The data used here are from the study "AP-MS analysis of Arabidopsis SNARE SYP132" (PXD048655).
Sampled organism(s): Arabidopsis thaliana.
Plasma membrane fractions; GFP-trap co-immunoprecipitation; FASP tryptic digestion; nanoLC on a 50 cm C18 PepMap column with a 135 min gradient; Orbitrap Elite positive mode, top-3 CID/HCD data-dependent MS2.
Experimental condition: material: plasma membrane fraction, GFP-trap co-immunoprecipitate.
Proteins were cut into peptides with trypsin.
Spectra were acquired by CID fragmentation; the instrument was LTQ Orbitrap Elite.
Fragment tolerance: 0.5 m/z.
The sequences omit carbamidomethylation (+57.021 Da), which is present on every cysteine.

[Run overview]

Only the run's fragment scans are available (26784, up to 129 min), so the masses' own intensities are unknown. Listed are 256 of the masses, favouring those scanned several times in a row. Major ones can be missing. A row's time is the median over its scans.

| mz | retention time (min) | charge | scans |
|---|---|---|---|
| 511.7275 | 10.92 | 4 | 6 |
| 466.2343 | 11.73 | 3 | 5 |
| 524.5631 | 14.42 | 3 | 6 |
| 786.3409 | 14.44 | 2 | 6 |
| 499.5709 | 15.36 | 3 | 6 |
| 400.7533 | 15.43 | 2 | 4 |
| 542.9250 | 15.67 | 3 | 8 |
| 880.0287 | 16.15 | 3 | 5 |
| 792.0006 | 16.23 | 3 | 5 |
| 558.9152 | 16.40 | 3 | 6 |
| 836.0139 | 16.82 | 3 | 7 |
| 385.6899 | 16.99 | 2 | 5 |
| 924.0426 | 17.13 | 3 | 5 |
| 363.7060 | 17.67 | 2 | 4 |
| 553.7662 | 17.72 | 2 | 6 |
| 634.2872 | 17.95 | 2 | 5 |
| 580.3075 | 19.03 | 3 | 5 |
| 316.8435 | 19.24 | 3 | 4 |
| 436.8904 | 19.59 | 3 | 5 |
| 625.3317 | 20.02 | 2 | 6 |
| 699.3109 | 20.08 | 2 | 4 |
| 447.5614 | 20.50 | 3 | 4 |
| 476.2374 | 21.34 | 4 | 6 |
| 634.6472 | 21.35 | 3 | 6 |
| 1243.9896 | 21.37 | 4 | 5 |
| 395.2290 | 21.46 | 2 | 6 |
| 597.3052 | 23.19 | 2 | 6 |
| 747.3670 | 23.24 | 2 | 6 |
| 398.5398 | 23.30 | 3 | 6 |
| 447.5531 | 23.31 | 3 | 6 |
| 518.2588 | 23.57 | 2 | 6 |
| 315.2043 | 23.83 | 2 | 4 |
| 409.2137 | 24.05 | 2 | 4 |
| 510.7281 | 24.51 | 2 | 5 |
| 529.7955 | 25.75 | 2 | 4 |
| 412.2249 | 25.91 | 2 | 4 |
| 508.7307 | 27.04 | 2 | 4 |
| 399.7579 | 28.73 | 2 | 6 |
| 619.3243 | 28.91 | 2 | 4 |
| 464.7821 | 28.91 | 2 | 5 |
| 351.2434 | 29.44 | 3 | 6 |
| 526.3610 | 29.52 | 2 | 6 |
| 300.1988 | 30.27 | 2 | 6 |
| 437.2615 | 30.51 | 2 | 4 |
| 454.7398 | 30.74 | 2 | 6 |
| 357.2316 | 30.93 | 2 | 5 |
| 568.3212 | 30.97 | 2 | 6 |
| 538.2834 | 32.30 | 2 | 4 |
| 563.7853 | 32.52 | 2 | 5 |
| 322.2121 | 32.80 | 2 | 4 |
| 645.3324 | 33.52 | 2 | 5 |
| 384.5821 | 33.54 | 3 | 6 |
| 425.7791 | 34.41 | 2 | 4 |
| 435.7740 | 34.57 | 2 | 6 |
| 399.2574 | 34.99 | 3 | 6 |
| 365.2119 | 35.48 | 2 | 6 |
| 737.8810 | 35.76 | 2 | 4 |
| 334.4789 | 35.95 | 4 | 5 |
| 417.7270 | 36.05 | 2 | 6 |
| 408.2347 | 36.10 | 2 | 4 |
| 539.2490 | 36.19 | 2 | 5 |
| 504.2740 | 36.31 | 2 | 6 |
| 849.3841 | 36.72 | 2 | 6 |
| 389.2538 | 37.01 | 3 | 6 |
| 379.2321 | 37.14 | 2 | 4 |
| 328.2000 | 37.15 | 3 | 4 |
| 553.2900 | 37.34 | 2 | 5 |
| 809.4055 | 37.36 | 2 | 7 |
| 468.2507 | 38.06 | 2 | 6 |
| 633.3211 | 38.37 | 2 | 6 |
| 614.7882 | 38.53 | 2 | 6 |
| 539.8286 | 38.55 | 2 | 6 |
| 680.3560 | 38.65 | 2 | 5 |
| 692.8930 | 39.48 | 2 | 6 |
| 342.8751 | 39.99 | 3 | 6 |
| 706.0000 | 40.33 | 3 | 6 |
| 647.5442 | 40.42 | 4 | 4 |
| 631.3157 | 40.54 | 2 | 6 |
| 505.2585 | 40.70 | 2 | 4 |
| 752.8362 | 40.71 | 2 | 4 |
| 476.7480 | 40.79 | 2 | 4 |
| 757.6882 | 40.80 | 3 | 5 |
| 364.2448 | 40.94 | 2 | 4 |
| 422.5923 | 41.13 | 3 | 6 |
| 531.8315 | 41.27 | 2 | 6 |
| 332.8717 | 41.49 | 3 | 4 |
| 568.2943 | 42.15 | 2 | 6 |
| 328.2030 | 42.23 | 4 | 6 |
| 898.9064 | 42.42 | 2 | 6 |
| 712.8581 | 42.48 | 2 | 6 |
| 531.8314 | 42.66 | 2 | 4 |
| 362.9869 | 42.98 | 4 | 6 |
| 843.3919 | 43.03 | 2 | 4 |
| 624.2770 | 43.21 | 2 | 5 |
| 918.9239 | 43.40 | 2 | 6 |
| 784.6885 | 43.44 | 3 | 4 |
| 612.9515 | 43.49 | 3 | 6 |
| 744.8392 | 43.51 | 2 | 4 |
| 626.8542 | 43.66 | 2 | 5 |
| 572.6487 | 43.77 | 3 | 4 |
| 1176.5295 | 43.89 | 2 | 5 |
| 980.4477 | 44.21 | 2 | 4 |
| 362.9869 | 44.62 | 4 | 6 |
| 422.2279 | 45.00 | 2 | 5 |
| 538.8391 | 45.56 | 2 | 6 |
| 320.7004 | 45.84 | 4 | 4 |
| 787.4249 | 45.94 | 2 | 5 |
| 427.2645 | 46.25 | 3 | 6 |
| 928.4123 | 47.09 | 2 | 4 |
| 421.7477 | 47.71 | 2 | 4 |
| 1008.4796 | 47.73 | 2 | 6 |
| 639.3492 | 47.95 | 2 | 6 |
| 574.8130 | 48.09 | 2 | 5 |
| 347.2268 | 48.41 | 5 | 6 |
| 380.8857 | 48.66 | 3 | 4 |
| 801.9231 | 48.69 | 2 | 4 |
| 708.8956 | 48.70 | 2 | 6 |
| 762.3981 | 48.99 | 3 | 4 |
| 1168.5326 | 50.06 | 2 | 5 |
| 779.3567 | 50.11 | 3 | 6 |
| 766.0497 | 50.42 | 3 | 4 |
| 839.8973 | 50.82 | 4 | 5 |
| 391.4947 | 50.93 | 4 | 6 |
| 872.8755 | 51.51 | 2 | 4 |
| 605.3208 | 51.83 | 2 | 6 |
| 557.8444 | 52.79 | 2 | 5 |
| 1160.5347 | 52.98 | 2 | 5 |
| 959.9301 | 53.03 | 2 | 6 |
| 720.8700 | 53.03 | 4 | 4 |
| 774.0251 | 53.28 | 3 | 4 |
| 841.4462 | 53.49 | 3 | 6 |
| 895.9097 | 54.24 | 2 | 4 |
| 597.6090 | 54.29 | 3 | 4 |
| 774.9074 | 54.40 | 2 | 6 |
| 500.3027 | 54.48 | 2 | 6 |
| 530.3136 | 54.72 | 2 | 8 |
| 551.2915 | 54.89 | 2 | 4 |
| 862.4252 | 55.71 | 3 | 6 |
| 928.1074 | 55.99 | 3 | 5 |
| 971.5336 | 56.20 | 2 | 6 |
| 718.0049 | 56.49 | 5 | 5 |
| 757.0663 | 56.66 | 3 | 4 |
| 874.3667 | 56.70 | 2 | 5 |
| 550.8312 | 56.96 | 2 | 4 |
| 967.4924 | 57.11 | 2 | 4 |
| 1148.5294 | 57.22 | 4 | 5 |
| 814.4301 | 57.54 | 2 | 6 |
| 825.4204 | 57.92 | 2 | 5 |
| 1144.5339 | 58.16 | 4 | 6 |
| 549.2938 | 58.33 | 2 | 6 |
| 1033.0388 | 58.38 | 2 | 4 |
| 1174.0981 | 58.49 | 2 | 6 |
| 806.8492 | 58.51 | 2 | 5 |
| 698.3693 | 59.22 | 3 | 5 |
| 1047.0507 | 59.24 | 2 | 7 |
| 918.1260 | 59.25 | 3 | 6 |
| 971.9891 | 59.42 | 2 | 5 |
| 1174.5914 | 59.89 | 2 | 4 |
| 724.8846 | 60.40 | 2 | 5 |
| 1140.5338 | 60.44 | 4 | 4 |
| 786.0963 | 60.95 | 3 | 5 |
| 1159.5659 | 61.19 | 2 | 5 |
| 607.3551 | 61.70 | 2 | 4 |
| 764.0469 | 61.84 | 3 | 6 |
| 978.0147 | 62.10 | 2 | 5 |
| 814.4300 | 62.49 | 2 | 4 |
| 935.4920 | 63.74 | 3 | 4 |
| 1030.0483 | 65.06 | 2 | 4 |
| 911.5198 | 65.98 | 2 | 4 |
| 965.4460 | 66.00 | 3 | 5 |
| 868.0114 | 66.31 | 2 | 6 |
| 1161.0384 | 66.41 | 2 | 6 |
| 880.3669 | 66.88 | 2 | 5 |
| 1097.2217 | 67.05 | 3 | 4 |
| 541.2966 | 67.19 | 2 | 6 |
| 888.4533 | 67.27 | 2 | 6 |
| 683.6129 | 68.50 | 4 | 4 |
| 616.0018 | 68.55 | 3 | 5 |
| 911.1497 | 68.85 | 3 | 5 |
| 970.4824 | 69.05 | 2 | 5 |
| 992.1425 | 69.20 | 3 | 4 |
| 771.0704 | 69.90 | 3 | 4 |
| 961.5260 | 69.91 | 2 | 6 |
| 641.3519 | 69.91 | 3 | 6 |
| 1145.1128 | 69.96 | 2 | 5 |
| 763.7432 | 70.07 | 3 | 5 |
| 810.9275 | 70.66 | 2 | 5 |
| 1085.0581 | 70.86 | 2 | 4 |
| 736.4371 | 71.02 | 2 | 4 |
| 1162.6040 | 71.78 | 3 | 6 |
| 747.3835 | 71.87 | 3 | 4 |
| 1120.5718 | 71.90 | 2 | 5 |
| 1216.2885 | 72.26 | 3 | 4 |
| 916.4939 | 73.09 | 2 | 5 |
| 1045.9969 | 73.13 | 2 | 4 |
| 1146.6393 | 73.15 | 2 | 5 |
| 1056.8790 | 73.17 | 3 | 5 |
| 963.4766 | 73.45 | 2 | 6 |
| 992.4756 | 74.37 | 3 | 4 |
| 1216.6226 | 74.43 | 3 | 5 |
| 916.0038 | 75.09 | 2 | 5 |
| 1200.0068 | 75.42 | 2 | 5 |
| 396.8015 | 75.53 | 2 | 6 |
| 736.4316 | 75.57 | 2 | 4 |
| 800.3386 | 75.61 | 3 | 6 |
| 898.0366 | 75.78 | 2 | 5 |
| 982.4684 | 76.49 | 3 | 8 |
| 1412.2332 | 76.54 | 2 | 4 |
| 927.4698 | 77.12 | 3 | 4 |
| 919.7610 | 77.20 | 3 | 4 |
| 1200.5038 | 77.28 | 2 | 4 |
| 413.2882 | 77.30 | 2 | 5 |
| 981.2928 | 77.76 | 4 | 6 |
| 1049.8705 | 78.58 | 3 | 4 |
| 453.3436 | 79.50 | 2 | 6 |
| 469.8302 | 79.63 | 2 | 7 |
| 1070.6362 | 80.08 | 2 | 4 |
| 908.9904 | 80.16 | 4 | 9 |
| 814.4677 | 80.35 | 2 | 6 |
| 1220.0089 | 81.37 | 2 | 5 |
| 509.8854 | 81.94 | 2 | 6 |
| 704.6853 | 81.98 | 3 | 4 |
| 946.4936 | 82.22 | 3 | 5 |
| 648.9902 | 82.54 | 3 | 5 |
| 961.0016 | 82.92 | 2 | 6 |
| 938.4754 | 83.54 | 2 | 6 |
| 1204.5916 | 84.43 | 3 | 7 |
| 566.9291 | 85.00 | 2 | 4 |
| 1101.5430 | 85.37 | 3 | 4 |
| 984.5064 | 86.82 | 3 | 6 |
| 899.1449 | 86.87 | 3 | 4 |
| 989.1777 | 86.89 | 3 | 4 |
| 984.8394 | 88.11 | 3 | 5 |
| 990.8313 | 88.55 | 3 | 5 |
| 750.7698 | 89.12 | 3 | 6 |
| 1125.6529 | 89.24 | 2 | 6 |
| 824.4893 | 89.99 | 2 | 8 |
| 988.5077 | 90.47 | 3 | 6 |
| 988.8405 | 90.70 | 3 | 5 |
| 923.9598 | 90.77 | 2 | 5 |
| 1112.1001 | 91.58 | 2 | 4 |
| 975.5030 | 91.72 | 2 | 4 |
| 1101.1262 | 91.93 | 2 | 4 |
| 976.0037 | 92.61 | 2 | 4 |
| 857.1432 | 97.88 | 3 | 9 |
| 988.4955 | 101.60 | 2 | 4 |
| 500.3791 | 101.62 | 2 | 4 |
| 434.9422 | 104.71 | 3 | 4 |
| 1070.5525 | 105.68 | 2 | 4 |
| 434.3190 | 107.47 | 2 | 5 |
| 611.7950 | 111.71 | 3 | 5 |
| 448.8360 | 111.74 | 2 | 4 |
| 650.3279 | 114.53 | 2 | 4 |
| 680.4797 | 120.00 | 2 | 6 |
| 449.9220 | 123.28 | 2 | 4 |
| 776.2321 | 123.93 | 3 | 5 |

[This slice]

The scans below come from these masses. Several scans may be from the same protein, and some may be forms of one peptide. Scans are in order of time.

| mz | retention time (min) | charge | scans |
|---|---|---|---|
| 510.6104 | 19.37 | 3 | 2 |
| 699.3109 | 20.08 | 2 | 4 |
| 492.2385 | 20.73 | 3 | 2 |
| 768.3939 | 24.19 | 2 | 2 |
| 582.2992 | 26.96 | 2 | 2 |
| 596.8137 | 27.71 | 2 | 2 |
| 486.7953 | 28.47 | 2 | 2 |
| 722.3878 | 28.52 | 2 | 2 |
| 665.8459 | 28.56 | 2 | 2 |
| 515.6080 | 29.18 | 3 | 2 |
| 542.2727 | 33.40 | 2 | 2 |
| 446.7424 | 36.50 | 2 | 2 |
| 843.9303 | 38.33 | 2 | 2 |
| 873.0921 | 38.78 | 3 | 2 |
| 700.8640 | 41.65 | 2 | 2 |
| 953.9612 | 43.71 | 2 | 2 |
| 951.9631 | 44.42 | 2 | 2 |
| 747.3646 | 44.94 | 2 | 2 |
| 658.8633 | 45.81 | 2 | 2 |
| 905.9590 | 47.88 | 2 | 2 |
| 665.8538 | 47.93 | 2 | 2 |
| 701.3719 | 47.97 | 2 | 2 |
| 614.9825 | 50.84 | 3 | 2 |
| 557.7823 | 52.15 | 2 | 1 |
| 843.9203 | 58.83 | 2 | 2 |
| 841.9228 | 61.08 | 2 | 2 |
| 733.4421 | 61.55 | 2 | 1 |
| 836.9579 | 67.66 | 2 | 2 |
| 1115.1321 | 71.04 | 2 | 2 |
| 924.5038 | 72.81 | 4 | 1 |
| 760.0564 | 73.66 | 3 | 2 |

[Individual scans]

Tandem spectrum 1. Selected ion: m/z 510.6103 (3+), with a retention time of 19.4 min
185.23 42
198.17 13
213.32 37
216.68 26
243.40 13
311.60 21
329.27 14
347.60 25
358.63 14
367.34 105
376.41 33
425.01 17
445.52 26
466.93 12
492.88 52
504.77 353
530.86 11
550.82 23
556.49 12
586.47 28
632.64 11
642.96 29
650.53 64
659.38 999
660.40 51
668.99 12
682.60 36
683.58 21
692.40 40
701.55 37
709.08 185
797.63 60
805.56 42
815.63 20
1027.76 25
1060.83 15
First choice: LVTRPDDTEEKVK - confident
Ions assigned: 185.23 a2, 213.32 b2, 367.34 y6^2, 504.77 prec-18^3, 642.96 b11^2, 650.53 y11-18^2, 659.38 y11^2, 682.60 b6, 692.40 b12^2, 709.08 y12^2, 797.63 b7, 1027.76 b9

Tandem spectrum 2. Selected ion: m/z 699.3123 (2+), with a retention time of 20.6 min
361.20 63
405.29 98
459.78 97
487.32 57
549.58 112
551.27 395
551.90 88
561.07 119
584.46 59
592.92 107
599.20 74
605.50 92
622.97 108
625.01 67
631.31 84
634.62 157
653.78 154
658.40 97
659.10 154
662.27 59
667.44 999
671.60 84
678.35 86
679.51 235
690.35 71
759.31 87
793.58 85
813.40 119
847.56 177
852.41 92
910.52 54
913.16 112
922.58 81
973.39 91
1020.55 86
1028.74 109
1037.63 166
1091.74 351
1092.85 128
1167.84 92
First choice: VNFDENKPM[+15.9949]CK - confident
Ions assigned: 361.20 b3, 551.27 y4, 592.92 y9^2, 605.50 b5, 662.27 y5-17, 679.51 y5, 690.35 prec-18^2, 793.58 y6, 847.56 b7, 922.58 y7, 1020.55 y8-17, 1037.63 y8, 1091.74 b9, 1092.85 b9 M+1

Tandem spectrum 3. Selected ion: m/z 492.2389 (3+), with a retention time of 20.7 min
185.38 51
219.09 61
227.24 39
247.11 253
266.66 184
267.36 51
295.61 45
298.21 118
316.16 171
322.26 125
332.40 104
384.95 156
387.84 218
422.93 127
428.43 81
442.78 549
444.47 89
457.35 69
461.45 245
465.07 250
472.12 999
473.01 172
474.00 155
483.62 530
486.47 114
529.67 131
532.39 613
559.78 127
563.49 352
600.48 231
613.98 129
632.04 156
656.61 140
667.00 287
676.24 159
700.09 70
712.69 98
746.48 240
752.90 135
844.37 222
First choice: AAKEEAEDVAEANK - confident
Ions assigned: 332.40 y3, 422.93 b8^2, 461.45 y4, 472.12 b9^2, 486.47 prec-18^3, 532.39 y5, 563.49 b11-18^2, 600.48 b6, 667.00 y12^2, 746.48 y7, 844.37 b8

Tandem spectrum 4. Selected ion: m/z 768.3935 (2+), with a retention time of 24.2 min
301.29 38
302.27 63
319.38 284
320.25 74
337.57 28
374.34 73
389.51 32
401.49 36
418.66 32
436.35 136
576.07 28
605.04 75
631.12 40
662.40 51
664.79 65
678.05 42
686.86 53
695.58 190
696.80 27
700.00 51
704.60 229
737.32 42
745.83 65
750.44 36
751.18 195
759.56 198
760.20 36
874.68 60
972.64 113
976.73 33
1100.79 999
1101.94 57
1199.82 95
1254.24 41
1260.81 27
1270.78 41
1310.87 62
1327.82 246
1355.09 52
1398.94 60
First choice: HAQVPEEARELEK - confident
Ions assigned: 319.38 b3-18, 389.51 y3, 436.35 b4, 662.40 b6, 695.58 b12^2, 700.00 y12^2, 759.56 prec-18^2, 874.68 y7, 1100.79 y9, 1101.94 y9 M+1, 1199.82 y10, 1260.81 b11, 1310.87 y11-17, 1327.82 y11, 1398.94 y12

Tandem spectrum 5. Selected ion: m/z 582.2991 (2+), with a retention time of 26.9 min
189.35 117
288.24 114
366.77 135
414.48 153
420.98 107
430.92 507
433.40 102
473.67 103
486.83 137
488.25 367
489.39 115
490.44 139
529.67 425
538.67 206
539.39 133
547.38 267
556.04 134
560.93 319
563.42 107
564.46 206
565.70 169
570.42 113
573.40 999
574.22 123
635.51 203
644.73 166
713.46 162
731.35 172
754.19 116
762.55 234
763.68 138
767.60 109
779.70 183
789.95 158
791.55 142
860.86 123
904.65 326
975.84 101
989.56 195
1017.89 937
First choice: STDESDRLLK - confident
Ions assigned: 189.35 b2, 430.92 y7^2, 433.40 b4, 529.67 y4, 573.40 prec-18^2, 635.51 b6, 644.73 y5, 791.55 b7, 860.86 y7, 904.65 b8, 975.84 y8, 1017.89 b9

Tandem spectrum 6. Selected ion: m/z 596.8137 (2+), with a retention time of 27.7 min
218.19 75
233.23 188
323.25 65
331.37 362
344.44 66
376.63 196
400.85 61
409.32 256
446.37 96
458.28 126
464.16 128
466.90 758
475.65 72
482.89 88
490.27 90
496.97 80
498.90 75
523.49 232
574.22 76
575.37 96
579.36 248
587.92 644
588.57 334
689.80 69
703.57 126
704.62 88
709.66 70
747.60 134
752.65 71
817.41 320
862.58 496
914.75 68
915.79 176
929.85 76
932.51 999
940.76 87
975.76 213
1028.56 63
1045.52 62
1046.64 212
First choice: FLDNKEDIAK - confident
Ions assigned: 218.19 y2, 233.23 a2, 331.37 y3, 409.32 y7^2, 446.37 y4, 466.90 y8^2, 490.27 b4, 523.49 y9^2, 575.37 y5, 587.92 prec-18^2, 703.57 y6, 747.60 b6, 817.41 y7, 862.58 b7, 914.75 y8-18, 932.51 y8, 975.76 b8, 1045.52 y9, 1046.64 b9

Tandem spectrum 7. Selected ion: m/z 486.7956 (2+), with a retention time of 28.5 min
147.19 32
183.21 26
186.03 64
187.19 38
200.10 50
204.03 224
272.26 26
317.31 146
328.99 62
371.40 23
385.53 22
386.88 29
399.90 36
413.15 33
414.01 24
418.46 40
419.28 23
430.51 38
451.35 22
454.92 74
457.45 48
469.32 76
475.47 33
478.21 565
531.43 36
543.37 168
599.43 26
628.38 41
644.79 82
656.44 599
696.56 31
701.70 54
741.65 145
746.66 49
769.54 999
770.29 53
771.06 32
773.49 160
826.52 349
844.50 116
First choice: RDASLLIGK - confident
Ions assigned: 147.19 y1, 204.03 y2, 317.31 y3, 478.21 prec-18^2, 543.37 b5 or y5, 656.44 b6, 701.70 y7, 741.65 a7, 769.54 b7, 826.52 b8

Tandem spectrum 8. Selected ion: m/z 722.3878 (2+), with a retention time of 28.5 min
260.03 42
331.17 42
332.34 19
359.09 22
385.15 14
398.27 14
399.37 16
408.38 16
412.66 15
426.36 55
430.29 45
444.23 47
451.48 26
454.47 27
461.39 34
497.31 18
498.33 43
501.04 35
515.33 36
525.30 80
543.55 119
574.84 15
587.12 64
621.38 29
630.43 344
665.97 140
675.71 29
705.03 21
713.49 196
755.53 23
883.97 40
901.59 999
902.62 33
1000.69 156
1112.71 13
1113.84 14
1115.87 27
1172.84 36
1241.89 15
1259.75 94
First choice: IASGDVPETIEGKK - confident
Ions assigned: 426.36 b5-18, 444.23 b5, 451.48 y8^2, 461.39 y4, 501.04 y9^2, 515.33 a6, 525.30 b6-18, 543.55 b6, 587.12 y11^2, 630.43 y12^2, 665.97 y13^2, 675.71 y6, 713.49 prec-18^2, 901.59 y8, 902.62 y8 M+1, 1000.69 y9, 1112.71 b11, 1115.87 y10, 1172.84 y11, 1259.75 y12

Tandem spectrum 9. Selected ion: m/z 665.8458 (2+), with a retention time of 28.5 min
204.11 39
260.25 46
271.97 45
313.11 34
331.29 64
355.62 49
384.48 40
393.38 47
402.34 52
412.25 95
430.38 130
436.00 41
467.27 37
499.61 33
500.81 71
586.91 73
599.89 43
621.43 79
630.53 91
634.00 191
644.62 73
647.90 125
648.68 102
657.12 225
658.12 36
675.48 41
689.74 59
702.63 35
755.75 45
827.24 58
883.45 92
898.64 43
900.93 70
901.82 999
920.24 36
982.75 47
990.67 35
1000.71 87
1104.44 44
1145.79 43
Compared with scan 8, this peptide measures about 113.08 Da lighter. Recurring here: scan 8's y6, y8, y9, y11^2 and y12^2. Shifted by that mass: scan 8's b5 to 331.29 (b4 here), b6 to 430.38 (b5 here).
First choice: ASGDVPETIEGKK - confident
Ions assigned: 331.29 b4, 402.34 a5, 412.25 b5-18, 430.38 b5, 586.91 y11^2, 630.53 y12^2, 657.12 prec-18^2, 675.48 y6, 883.45 y8-18, 901.82 y8, 982.75 y9-18, 1000.71 y9

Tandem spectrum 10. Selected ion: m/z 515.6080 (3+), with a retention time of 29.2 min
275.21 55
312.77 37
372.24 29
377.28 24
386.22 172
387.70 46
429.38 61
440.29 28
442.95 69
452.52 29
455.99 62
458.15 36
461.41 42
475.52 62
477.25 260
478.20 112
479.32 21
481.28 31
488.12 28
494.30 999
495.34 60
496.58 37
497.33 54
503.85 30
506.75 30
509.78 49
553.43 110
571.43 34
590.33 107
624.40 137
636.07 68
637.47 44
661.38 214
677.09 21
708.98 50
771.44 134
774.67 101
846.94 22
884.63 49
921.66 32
First choice: DRPAIAM[+15.9949]IADAEKK - confident
Ions assigned: 275.21 y2, 312.77 b6^2, 386.22 b7^2, 440.29 b4, 442.95 b8^2, 461.41 y8^2, 477.25 y13^3, 553.43 b5 or y10^2, 571.43 b11^2, 590.33 y5, 624.40 b6, 636.07 b12^2, 637.47 y12^2, 661.38 y6, 771.44 b7, 774.67 y7, 884.63 b8, 921.66 y8

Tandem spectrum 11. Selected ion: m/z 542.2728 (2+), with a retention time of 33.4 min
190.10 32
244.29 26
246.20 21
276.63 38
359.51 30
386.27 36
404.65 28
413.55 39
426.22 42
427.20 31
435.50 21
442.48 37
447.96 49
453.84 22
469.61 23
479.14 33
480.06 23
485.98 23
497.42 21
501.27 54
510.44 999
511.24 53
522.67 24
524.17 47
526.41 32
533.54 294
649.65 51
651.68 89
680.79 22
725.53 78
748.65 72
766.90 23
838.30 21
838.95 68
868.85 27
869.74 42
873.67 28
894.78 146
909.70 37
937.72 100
First choice: [+42.0106]-M[+15.9949]DKYELVK - confident
Ions assigned: 359.51 y3, 533.54 prec-18^2, 651.68 y5, 725.53 b5, 894.78 y7, 909.70 a7, 937.72 b7

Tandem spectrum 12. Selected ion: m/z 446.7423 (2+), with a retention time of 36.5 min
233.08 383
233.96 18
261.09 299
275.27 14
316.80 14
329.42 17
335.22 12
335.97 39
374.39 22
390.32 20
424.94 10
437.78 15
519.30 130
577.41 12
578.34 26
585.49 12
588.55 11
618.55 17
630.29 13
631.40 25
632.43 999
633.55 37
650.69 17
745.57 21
First choice: FLIEN[+0.9840]GAK - confident
Ions assigned: 233.08 a2, 261.09 b2, 275.27 y3, 374.39 b3, 390.32 y4, 519.30 y5, 632.43 y6, 633.55 y6 M+1, 745.57 y7

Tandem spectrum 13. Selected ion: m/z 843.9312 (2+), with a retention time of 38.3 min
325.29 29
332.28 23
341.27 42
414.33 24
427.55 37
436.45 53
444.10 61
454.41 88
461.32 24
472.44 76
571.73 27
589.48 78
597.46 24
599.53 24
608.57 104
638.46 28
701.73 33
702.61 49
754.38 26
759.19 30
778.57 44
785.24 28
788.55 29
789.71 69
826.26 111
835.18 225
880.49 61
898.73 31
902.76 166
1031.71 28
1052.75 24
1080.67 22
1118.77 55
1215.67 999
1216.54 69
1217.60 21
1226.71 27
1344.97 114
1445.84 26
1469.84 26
First choice: IGATEPSELSIQENAK - confident
Ions assigned: 325.29 b4-18, 332.28 y3, 454.41 b5-18, 461.32 y4, 472.44 b5, 589.48 y5, 608.57 y11^2, 638.46 b7-18, 702.61 y6, 759.19 y14^2, 789.71 y7, 835.18 prec-18^2, 880.49 b9-18, 898.73 b9, 902.76 y8, 1031.71 y9, 1080.67 b11-18, 1118.77 y10, 1215.67 y11, 1216.54 y11 M+1, 1226.71 b12, 1344.97 y12, 1445.84 y13, 1469.84 b14

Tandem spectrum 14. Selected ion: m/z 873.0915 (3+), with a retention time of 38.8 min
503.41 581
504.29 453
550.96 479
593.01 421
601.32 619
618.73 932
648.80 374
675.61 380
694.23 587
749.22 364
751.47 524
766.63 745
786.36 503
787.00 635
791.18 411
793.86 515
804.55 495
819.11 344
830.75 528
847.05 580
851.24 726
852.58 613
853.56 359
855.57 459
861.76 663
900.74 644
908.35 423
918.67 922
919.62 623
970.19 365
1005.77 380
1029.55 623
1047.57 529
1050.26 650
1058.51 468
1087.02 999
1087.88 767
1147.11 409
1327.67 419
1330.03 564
First choice: IPNKGNIYSVNEGNAQNWDGPTTK - fairly confident
Ions assigned: 503.41 y5, 618.73 y6, 694.23 b13^2, 766.63 y14^2, 804.55 y7, 900.74 b8, 918.67 y8, 919.62 y8 M+1, 1147.11 y21^2, 1330.03 b12

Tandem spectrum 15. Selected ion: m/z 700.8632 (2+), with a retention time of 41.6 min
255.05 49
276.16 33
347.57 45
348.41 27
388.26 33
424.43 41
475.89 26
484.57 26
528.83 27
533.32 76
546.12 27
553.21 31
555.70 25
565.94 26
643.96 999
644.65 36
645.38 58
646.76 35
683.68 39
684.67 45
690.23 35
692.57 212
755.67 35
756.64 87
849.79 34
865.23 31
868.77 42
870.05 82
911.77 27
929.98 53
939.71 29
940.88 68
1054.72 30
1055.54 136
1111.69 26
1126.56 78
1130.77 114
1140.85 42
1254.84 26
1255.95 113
First choice: DRPAIAMIADAEK - confident
Ions assigned: 347.57 y3, 533.32 y5, 646.76 y6, 755.67 b7, 868.77 b8, 911.77 a9, 939.71 b9, 1054.72 b10, 1111.69 y11-18, 1254.84 b12

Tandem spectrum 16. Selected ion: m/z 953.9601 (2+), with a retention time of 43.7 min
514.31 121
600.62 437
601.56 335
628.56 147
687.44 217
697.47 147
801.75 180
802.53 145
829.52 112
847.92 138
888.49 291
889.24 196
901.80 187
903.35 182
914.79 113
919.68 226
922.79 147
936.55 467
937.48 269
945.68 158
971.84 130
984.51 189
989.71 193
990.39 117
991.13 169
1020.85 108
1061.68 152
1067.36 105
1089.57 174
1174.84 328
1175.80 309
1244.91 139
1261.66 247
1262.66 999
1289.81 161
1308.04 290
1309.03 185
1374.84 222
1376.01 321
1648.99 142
First choice: EAAW[+3.9949]AISNATSGGSPDQIK - fairly confident
Ions assigned: 600.62 y5, 628.56 b6-18, 687.44 y6, 801.75 y8, 829.52 b8-18, 888.49 y9, 989.71 y10, 1089.57 b11-17, 1174.84 y12, 1261.66 y13, 1289.81 b14-18, 1374.84 y14

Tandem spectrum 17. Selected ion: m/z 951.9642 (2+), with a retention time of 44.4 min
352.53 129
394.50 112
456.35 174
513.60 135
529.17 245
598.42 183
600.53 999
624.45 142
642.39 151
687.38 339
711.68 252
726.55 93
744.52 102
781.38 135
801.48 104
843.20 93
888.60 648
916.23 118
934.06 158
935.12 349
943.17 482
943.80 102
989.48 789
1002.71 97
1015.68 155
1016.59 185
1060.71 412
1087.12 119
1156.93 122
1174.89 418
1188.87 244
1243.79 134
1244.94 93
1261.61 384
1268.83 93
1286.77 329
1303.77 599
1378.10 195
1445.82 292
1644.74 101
Against scan 16, this peptide measures about 3.99 Da lighter. The peaks in common include that scan's y5, y6, y8, y9, y10, y12 and y13.
First choice: EAAWAISNATSGGSPDQIK - confident
Ions assigned: 529.17 b5, 600.53 y5, 624.45 b6-18, 642.39 b6, 687.38 y6, 726.55 y7-18, 744.52 y7, 801.48 y8, 843.20 y17-18^2 or b8, 888.60 y9, 943.17 prec-18^2, 989.48 y10, 1015.68 b10, 1060.71 y11, 1174.89 y12, 1243.79 y13-18, 1244.94 y13-18 M+1, 1261.61 y13, 1286.77 b14-17, 1303.77 b14, 1445.82 y15

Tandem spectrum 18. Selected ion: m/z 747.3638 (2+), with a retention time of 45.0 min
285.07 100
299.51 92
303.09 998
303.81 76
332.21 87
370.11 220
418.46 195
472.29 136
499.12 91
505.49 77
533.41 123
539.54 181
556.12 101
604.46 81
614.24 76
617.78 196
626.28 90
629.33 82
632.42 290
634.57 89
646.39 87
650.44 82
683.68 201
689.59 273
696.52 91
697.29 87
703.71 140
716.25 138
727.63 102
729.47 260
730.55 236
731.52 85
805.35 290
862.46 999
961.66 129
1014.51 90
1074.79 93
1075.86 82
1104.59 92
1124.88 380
First choice: FASINVEN[+0.9840]IESNR - doubtful or AGLQYVGPDLDAM[+15.9949]K - doubtful or FASINVENIESN[+0.9840]R - doubtful
Ions assigned, assuming the first: 533.41 b5, 614.24 b6-18, 632.42 b6, 862.46 y7, 961.66 y8

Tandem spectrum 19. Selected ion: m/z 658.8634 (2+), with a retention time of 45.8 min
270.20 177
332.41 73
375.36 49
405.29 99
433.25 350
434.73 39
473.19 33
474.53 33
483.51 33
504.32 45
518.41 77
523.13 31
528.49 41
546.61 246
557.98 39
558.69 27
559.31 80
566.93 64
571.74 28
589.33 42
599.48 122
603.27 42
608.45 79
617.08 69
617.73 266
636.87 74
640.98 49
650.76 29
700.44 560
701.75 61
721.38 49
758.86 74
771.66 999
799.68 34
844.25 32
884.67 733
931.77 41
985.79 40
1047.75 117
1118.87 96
First choice: TPAYIAPEVLSR - confident
Ions assigned: 270.20 b3, 375.36 y3, 405.29 a4, 433.25 b4, 474.53 y4, 518.41 a5, 528.49 b5-18, 546.61 b5, 599.48 b6-18, 608.45 y11^2, 617.73 b6, 700.44 y6, 771.66 y7, 884.67 y8, 1047.75 y9, 1118.87 y10

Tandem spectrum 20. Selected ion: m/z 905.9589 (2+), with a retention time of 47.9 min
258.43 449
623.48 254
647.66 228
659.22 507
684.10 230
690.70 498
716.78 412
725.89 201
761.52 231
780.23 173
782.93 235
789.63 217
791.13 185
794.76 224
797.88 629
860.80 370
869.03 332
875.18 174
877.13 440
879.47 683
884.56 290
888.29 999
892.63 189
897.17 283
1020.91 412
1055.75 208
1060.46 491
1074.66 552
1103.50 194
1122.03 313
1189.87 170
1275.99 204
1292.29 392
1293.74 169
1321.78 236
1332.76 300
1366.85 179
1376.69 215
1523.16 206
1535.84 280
First choice: GVYCASVITAVTAQNTR - fairly confident
Ions assigned: 690.70 y6, 789.63 y7, 860.80 y8, 897.17 prec-18^2, 1074.66 y10, 1122.03 b11, 1275.99 b13-18, 1293.74 b13, 1535.84 b15

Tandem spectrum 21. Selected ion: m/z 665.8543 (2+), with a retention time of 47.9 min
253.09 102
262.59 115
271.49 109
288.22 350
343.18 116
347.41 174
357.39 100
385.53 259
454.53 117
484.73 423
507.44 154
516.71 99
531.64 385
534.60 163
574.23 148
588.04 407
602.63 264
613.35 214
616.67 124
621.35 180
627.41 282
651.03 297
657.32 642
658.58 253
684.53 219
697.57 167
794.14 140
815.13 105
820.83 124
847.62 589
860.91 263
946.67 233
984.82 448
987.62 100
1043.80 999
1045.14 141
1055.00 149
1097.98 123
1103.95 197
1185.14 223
First choice: GVLDVYEAHLSK - confident
Ions assigned: 347.41 y3, 357.39 a4, 385.53 b4, 531.64 y9^2, 588.04 y10^2, 657.32 prec-18^2, 684.53 y6, 847.62 y7, 946.67 y8, 984.82 b9

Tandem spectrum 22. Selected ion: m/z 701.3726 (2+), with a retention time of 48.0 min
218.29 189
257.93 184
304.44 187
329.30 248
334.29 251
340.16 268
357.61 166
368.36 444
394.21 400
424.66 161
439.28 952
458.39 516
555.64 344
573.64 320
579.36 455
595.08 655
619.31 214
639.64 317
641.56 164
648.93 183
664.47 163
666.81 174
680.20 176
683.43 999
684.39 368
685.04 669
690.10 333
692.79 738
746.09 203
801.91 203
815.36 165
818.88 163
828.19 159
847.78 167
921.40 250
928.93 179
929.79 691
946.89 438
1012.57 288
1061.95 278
First choice: AGVLDVYEAHLSK - tentative
Ions assigned: 424.66 y7^2, 555.64 y5 or b6, 692.79 prec-18^2, 847.78 y7 or b8, 946.89 y8, 1061.95 y9

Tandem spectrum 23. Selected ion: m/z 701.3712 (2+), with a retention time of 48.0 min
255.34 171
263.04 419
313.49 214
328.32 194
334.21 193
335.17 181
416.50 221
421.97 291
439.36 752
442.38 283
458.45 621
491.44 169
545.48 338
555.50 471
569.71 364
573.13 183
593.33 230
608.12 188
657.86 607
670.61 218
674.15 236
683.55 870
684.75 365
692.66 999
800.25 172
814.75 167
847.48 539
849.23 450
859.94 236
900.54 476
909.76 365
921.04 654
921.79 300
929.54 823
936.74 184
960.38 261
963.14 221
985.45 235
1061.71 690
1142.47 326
First choice: AGVLDVYEAHLSK - tentative
Ions assigned: 313.49 a4, 555.50 y5 or b6, 692.66 prec-18^2, 847.48 y7 or b8, 900.54 b9-18, 1061.71 y9

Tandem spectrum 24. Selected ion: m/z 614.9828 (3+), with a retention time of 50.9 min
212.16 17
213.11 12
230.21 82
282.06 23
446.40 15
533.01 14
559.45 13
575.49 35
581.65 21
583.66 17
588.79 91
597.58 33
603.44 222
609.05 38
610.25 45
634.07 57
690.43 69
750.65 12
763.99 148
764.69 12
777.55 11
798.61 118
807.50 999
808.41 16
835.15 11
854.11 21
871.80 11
First choice: TQSFLTW[+3.9949]ESLESVRR - leaning
Ions assigned: 230.21 b2, 581.65 y14^3, 609.05 prec-18^3, 634.07 y10^2, 690.43 y11^2, 763.99 y12^2, 798.61 y13-18^2, 807.50 y13^2

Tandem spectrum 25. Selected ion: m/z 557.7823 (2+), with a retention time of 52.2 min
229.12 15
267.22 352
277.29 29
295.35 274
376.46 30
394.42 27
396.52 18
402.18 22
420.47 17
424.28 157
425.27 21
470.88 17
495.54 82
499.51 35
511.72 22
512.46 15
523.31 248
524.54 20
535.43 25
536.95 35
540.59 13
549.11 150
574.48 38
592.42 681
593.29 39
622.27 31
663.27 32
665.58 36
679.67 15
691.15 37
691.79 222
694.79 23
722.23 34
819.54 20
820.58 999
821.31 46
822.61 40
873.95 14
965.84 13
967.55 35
First choice: FFEVPTGW[+3.9949]K - fairly confident
Ions assigned: 267.22 a2, 277.29 b2-18, 295.35 b2, 376.46 y3-18, 394.42 y3, 424.28 b3, 425.27 b3 M+1, 495.54 y4, 523.31 b4, 549.11 prec-18^2, 574.48 y5-18, 592.42 y5, 593.29 y5 M+1, 691.79 y6, 820.58 y7, 967.55 y8

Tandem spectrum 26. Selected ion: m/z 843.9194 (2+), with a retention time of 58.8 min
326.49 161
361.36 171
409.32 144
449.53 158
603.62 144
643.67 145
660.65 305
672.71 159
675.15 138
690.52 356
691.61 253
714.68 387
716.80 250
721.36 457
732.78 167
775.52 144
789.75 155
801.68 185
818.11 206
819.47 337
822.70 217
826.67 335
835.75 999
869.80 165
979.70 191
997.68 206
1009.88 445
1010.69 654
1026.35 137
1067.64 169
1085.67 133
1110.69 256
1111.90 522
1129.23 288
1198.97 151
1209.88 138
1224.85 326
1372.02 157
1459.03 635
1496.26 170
First choice: TQSFLTW[+3.9949]ESLESVR - tentative
Ions assigned: 361.36 y3, 603.62 y10-18^2 or y5, 690.52 y6, 819.47 y7, 997.68 b8, 1067.64 b9-17, 1110.69 y9

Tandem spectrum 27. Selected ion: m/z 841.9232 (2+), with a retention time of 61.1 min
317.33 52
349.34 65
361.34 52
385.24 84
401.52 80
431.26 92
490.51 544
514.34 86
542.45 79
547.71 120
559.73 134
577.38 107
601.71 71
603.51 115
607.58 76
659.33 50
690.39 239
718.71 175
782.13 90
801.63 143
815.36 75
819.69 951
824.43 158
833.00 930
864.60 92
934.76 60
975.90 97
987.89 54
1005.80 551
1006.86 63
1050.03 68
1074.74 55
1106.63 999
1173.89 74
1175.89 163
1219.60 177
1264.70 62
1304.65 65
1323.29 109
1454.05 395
First choice: TQSFLTWESLESVR - confident
Ions assigned: 317.33 b3, 361.34 y3, 401.52 y7-18^2, 490.51 y4, 577.38 b5, 601.71 y10-18^2, 603.51 y5, 690.39 y6, 718.71 y12-18^2, 801.63 y7-18, 819.69 y7, 833.00 prec-18^2, 864.60 b7, 1005.80 y8, 1006.86 y8 M+1, 1106.63 y9, 1175.89 b10-18, 1219.60 y10, 1304.65 b11-18, 1454.05 y12

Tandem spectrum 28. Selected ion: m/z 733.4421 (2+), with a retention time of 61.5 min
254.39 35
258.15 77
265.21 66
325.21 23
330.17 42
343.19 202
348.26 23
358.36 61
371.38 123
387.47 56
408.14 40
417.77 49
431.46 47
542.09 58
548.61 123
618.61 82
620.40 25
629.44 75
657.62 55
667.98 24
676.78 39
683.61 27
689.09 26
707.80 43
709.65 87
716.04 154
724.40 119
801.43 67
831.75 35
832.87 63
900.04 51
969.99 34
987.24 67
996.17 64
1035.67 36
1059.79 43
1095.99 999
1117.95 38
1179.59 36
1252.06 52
First choice: unidentified

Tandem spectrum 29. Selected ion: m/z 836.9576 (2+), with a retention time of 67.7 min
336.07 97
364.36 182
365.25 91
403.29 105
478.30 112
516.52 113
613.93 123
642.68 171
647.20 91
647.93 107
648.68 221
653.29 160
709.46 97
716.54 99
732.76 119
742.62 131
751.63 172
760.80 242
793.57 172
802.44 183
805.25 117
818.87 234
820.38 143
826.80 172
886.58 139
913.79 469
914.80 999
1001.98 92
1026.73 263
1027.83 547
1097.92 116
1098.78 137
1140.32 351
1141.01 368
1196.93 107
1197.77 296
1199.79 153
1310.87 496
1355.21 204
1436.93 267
First choice: GDFTILLSHIVLGCK - fairly confident
Ions assigned: 364.36 y3, 403.29 b4-18, 516.52 b5-18, 742.62 b7-18, 760.80 b7, 826.80 y7, 913.79 y8, 1026.73 y9, 1097.92 b10, 1196.93 b11

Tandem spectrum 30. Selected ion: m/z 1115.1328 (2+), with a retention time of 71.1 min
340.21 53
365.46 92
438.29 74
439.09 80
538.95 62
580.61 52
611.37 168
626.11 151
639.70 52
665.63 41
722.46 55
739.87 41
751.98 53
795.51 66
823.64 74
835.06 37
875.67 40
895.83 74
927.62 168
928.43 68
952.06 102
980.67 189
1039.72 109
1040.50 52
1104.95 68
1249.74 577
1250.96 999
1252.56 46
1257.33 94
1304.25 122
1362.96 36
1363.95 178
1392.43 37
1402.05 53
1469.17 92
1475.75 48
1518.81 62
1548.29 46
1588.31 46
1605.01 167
First choice: DLVLGQGALIPLLSQLNEHAK - fairly confident
Ions assigned: 980.67 b10, 1039.72 y9, 1249.74 y11, 1475.75 y13, 1518.81 b15

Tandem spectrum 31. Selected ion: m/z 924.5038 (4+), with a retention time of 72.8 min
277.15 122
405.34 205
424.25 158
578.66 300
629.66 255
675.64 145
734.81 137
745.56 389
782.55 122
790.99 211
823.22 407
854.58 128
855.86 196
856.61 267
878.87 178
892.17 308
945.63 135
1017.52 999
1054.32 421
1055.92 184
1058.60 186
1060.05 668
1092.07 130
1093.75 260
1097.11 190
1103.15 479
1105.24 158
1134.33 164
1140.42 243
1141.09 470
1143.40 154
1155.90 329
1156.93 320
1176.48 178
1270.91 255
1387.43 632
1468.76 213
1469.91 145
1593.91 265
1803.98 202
First choice: IYIEQFEPDVSKHDVDAQIALKPLIDLALSVSK - fairly confident
Ions assigned: 277.15 b2, 578.66 y11^2, 734.81 y14^2, 790.99 y15^2, 854.58 y24^3 or y16^2, 945.63 y9, 1058.60 y10, 1060.05 y29^3, 1140.42 y31^3, 1141.09 b20-18^2, 1155.90 y11, 1270.91 b22^2

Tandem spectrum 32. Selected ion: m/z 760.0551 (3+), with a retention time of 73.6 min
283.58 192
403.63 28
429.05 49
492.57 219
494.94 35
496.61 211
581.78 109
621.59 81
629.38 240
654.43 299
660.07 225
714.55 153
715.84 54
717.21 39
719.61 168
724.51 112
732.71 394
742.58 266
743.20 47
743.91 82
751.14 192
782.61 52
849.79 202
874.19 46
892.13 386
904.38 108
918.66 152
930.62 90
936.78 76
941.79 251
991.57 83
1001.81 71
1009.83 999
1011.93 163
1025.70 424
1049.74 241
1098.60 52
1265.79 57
First choice: unknown

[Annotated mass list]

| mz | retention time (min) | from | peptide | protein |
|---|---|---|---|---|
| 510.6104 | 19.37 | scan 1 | LVTRPDDTEEKVK | At5g35170 |
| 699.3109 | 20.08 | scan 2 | VNFDENKPM[+15.9949]CK | At4g29670 |
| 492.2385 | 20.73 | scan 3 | AAKEEAEDVAEANK | T10O22.4 (Q9LM39) |
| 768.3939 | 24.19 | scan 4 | HAQVPEEARELEK | CLPC1 |
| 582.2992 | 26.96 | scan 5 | STDESDRLLK | CLPC1 |
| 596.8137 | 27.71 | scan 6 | FLDNKEDIAK | GSH2 |
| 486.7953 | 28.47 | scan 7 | RDASLLIGK | CYSC1 |
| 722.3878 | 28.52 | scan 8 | IASGDVPETIEGKK | CLPC1 |
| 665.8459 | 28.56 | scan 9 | ASGDVPETIEGKK | CLPC1 |
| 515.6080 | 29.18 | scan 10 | DRPAIAM[+15.9949]IADAEKK | CYSC1 |
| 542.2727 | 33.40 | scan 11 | [+42.0106]-M[+15.9949]DKYELVK | SRK2A (or a close relative) |
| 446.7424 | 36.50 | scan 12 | FLIEN[+0.9840]GAK | At1g56190 |
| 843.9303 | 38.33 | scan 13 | IGATEPSELSIQENAK | FBA5 |
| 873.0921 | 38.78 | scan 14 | IPNKGNIYSVNEGNAQNWDGPTTK | CYFBP |
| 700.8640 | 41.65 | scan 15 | DRPAIAMIADAEK | CYSC1 |
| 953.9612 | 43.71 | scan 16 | EAAW[+3.9949]AISNATSGGSPDQIK | IMPA2 |
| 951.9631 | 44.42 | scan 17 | EAAWAISNATSGGSPDQIK | IMPA2 |
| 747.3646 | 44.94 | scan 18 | FASINVEN[+0.9840]IESNR (only a guess) | FBA5, if the peptide is right |
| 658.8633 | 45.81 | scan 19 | TPAYIAPEVLSR | SRK2A (or a close relative) |
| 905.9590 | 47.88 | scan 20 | GVYCASVITAVTAQNTR | TH1 |
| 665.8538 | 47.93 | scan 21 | GVLDVYEAHLSK | GSTF9 |
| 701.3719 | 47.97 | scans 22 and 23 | AGVLDVYEAHLSK (only a guess) | GSTF9, if the peptide is right |
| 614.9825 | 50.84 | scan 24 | TQSFLTW[+3.9949]ESLESVRR (uncertain) | IDH5, if the peptide is right |
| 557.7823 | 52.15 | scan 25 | FFEVPTGW[+3.9949]K | PGMP (or a close relative) |
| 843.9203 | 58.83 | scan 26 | TQSFLTW[+3.9949]ESLESVR (only a guess) | IDH5, if the peptide is right |
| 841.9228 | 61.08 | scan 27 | TQSFLTWESLESVR | IDH5 |
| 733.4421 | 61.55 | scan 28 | unknown | - |
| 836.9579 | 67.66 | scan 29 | GDFTILLSHIVLGCK | CYFBP |
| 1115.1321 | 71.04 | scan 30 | DLVLGQGALIPLLSQLNEHAK | IMPA2 |
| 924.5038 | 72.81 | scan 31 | IYIEQFEPDVSKHDVDAQIALKPLIDLALSVSK | PGMP |
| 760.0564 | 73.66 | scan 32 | unknown | - |

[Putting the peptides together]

- Scans 4, 5, 8 and 9: 4 peptides of Chaperone protein ClpC1, chloroplastic (CLPC1, Q9FI56). These scans cover residues 319-332, 500-512 and 592-601 of its 929 residues.
- Scans 7, 10 and 15: 3 peptides of Bifunctional L-3-cyanoalanine synthase/cysteine synthase C1, mitochondrial (CYSC1, Q9S757). These scans cover residues 51-59 and 91-104 of its 368 residues.
- Scans 11 and 19: 2 peptides of Serine/threonine-protein kinase SRK2A (SRK2A, P43291). These scans cover residues 1-8 and 162-173 of its 363 residues. Each could also come from a close relative.
- Scans 14 and 29: 2 peptides of Fructose-1,6-bisphosphatase, cytosolic (CYFBP, Q9MA79). These scans cover residues 31-45 and 205-228 of its 341 residues.
- Scans 16, 17 and 30: 2 peptides of Importin subunit alpha-2 (IMPA2, F4JL11). These scans cover residues 199-219 and 393-411 of its 535 residues.
- Scans 25 and 31: 2 peptides of Phosphoglucomutase, chloroplastic (PGMP, Q9SCY0). These scans cover residues 409-417 and 577-609 of its 623 residues. 1 of the peptides could also come from a close relative.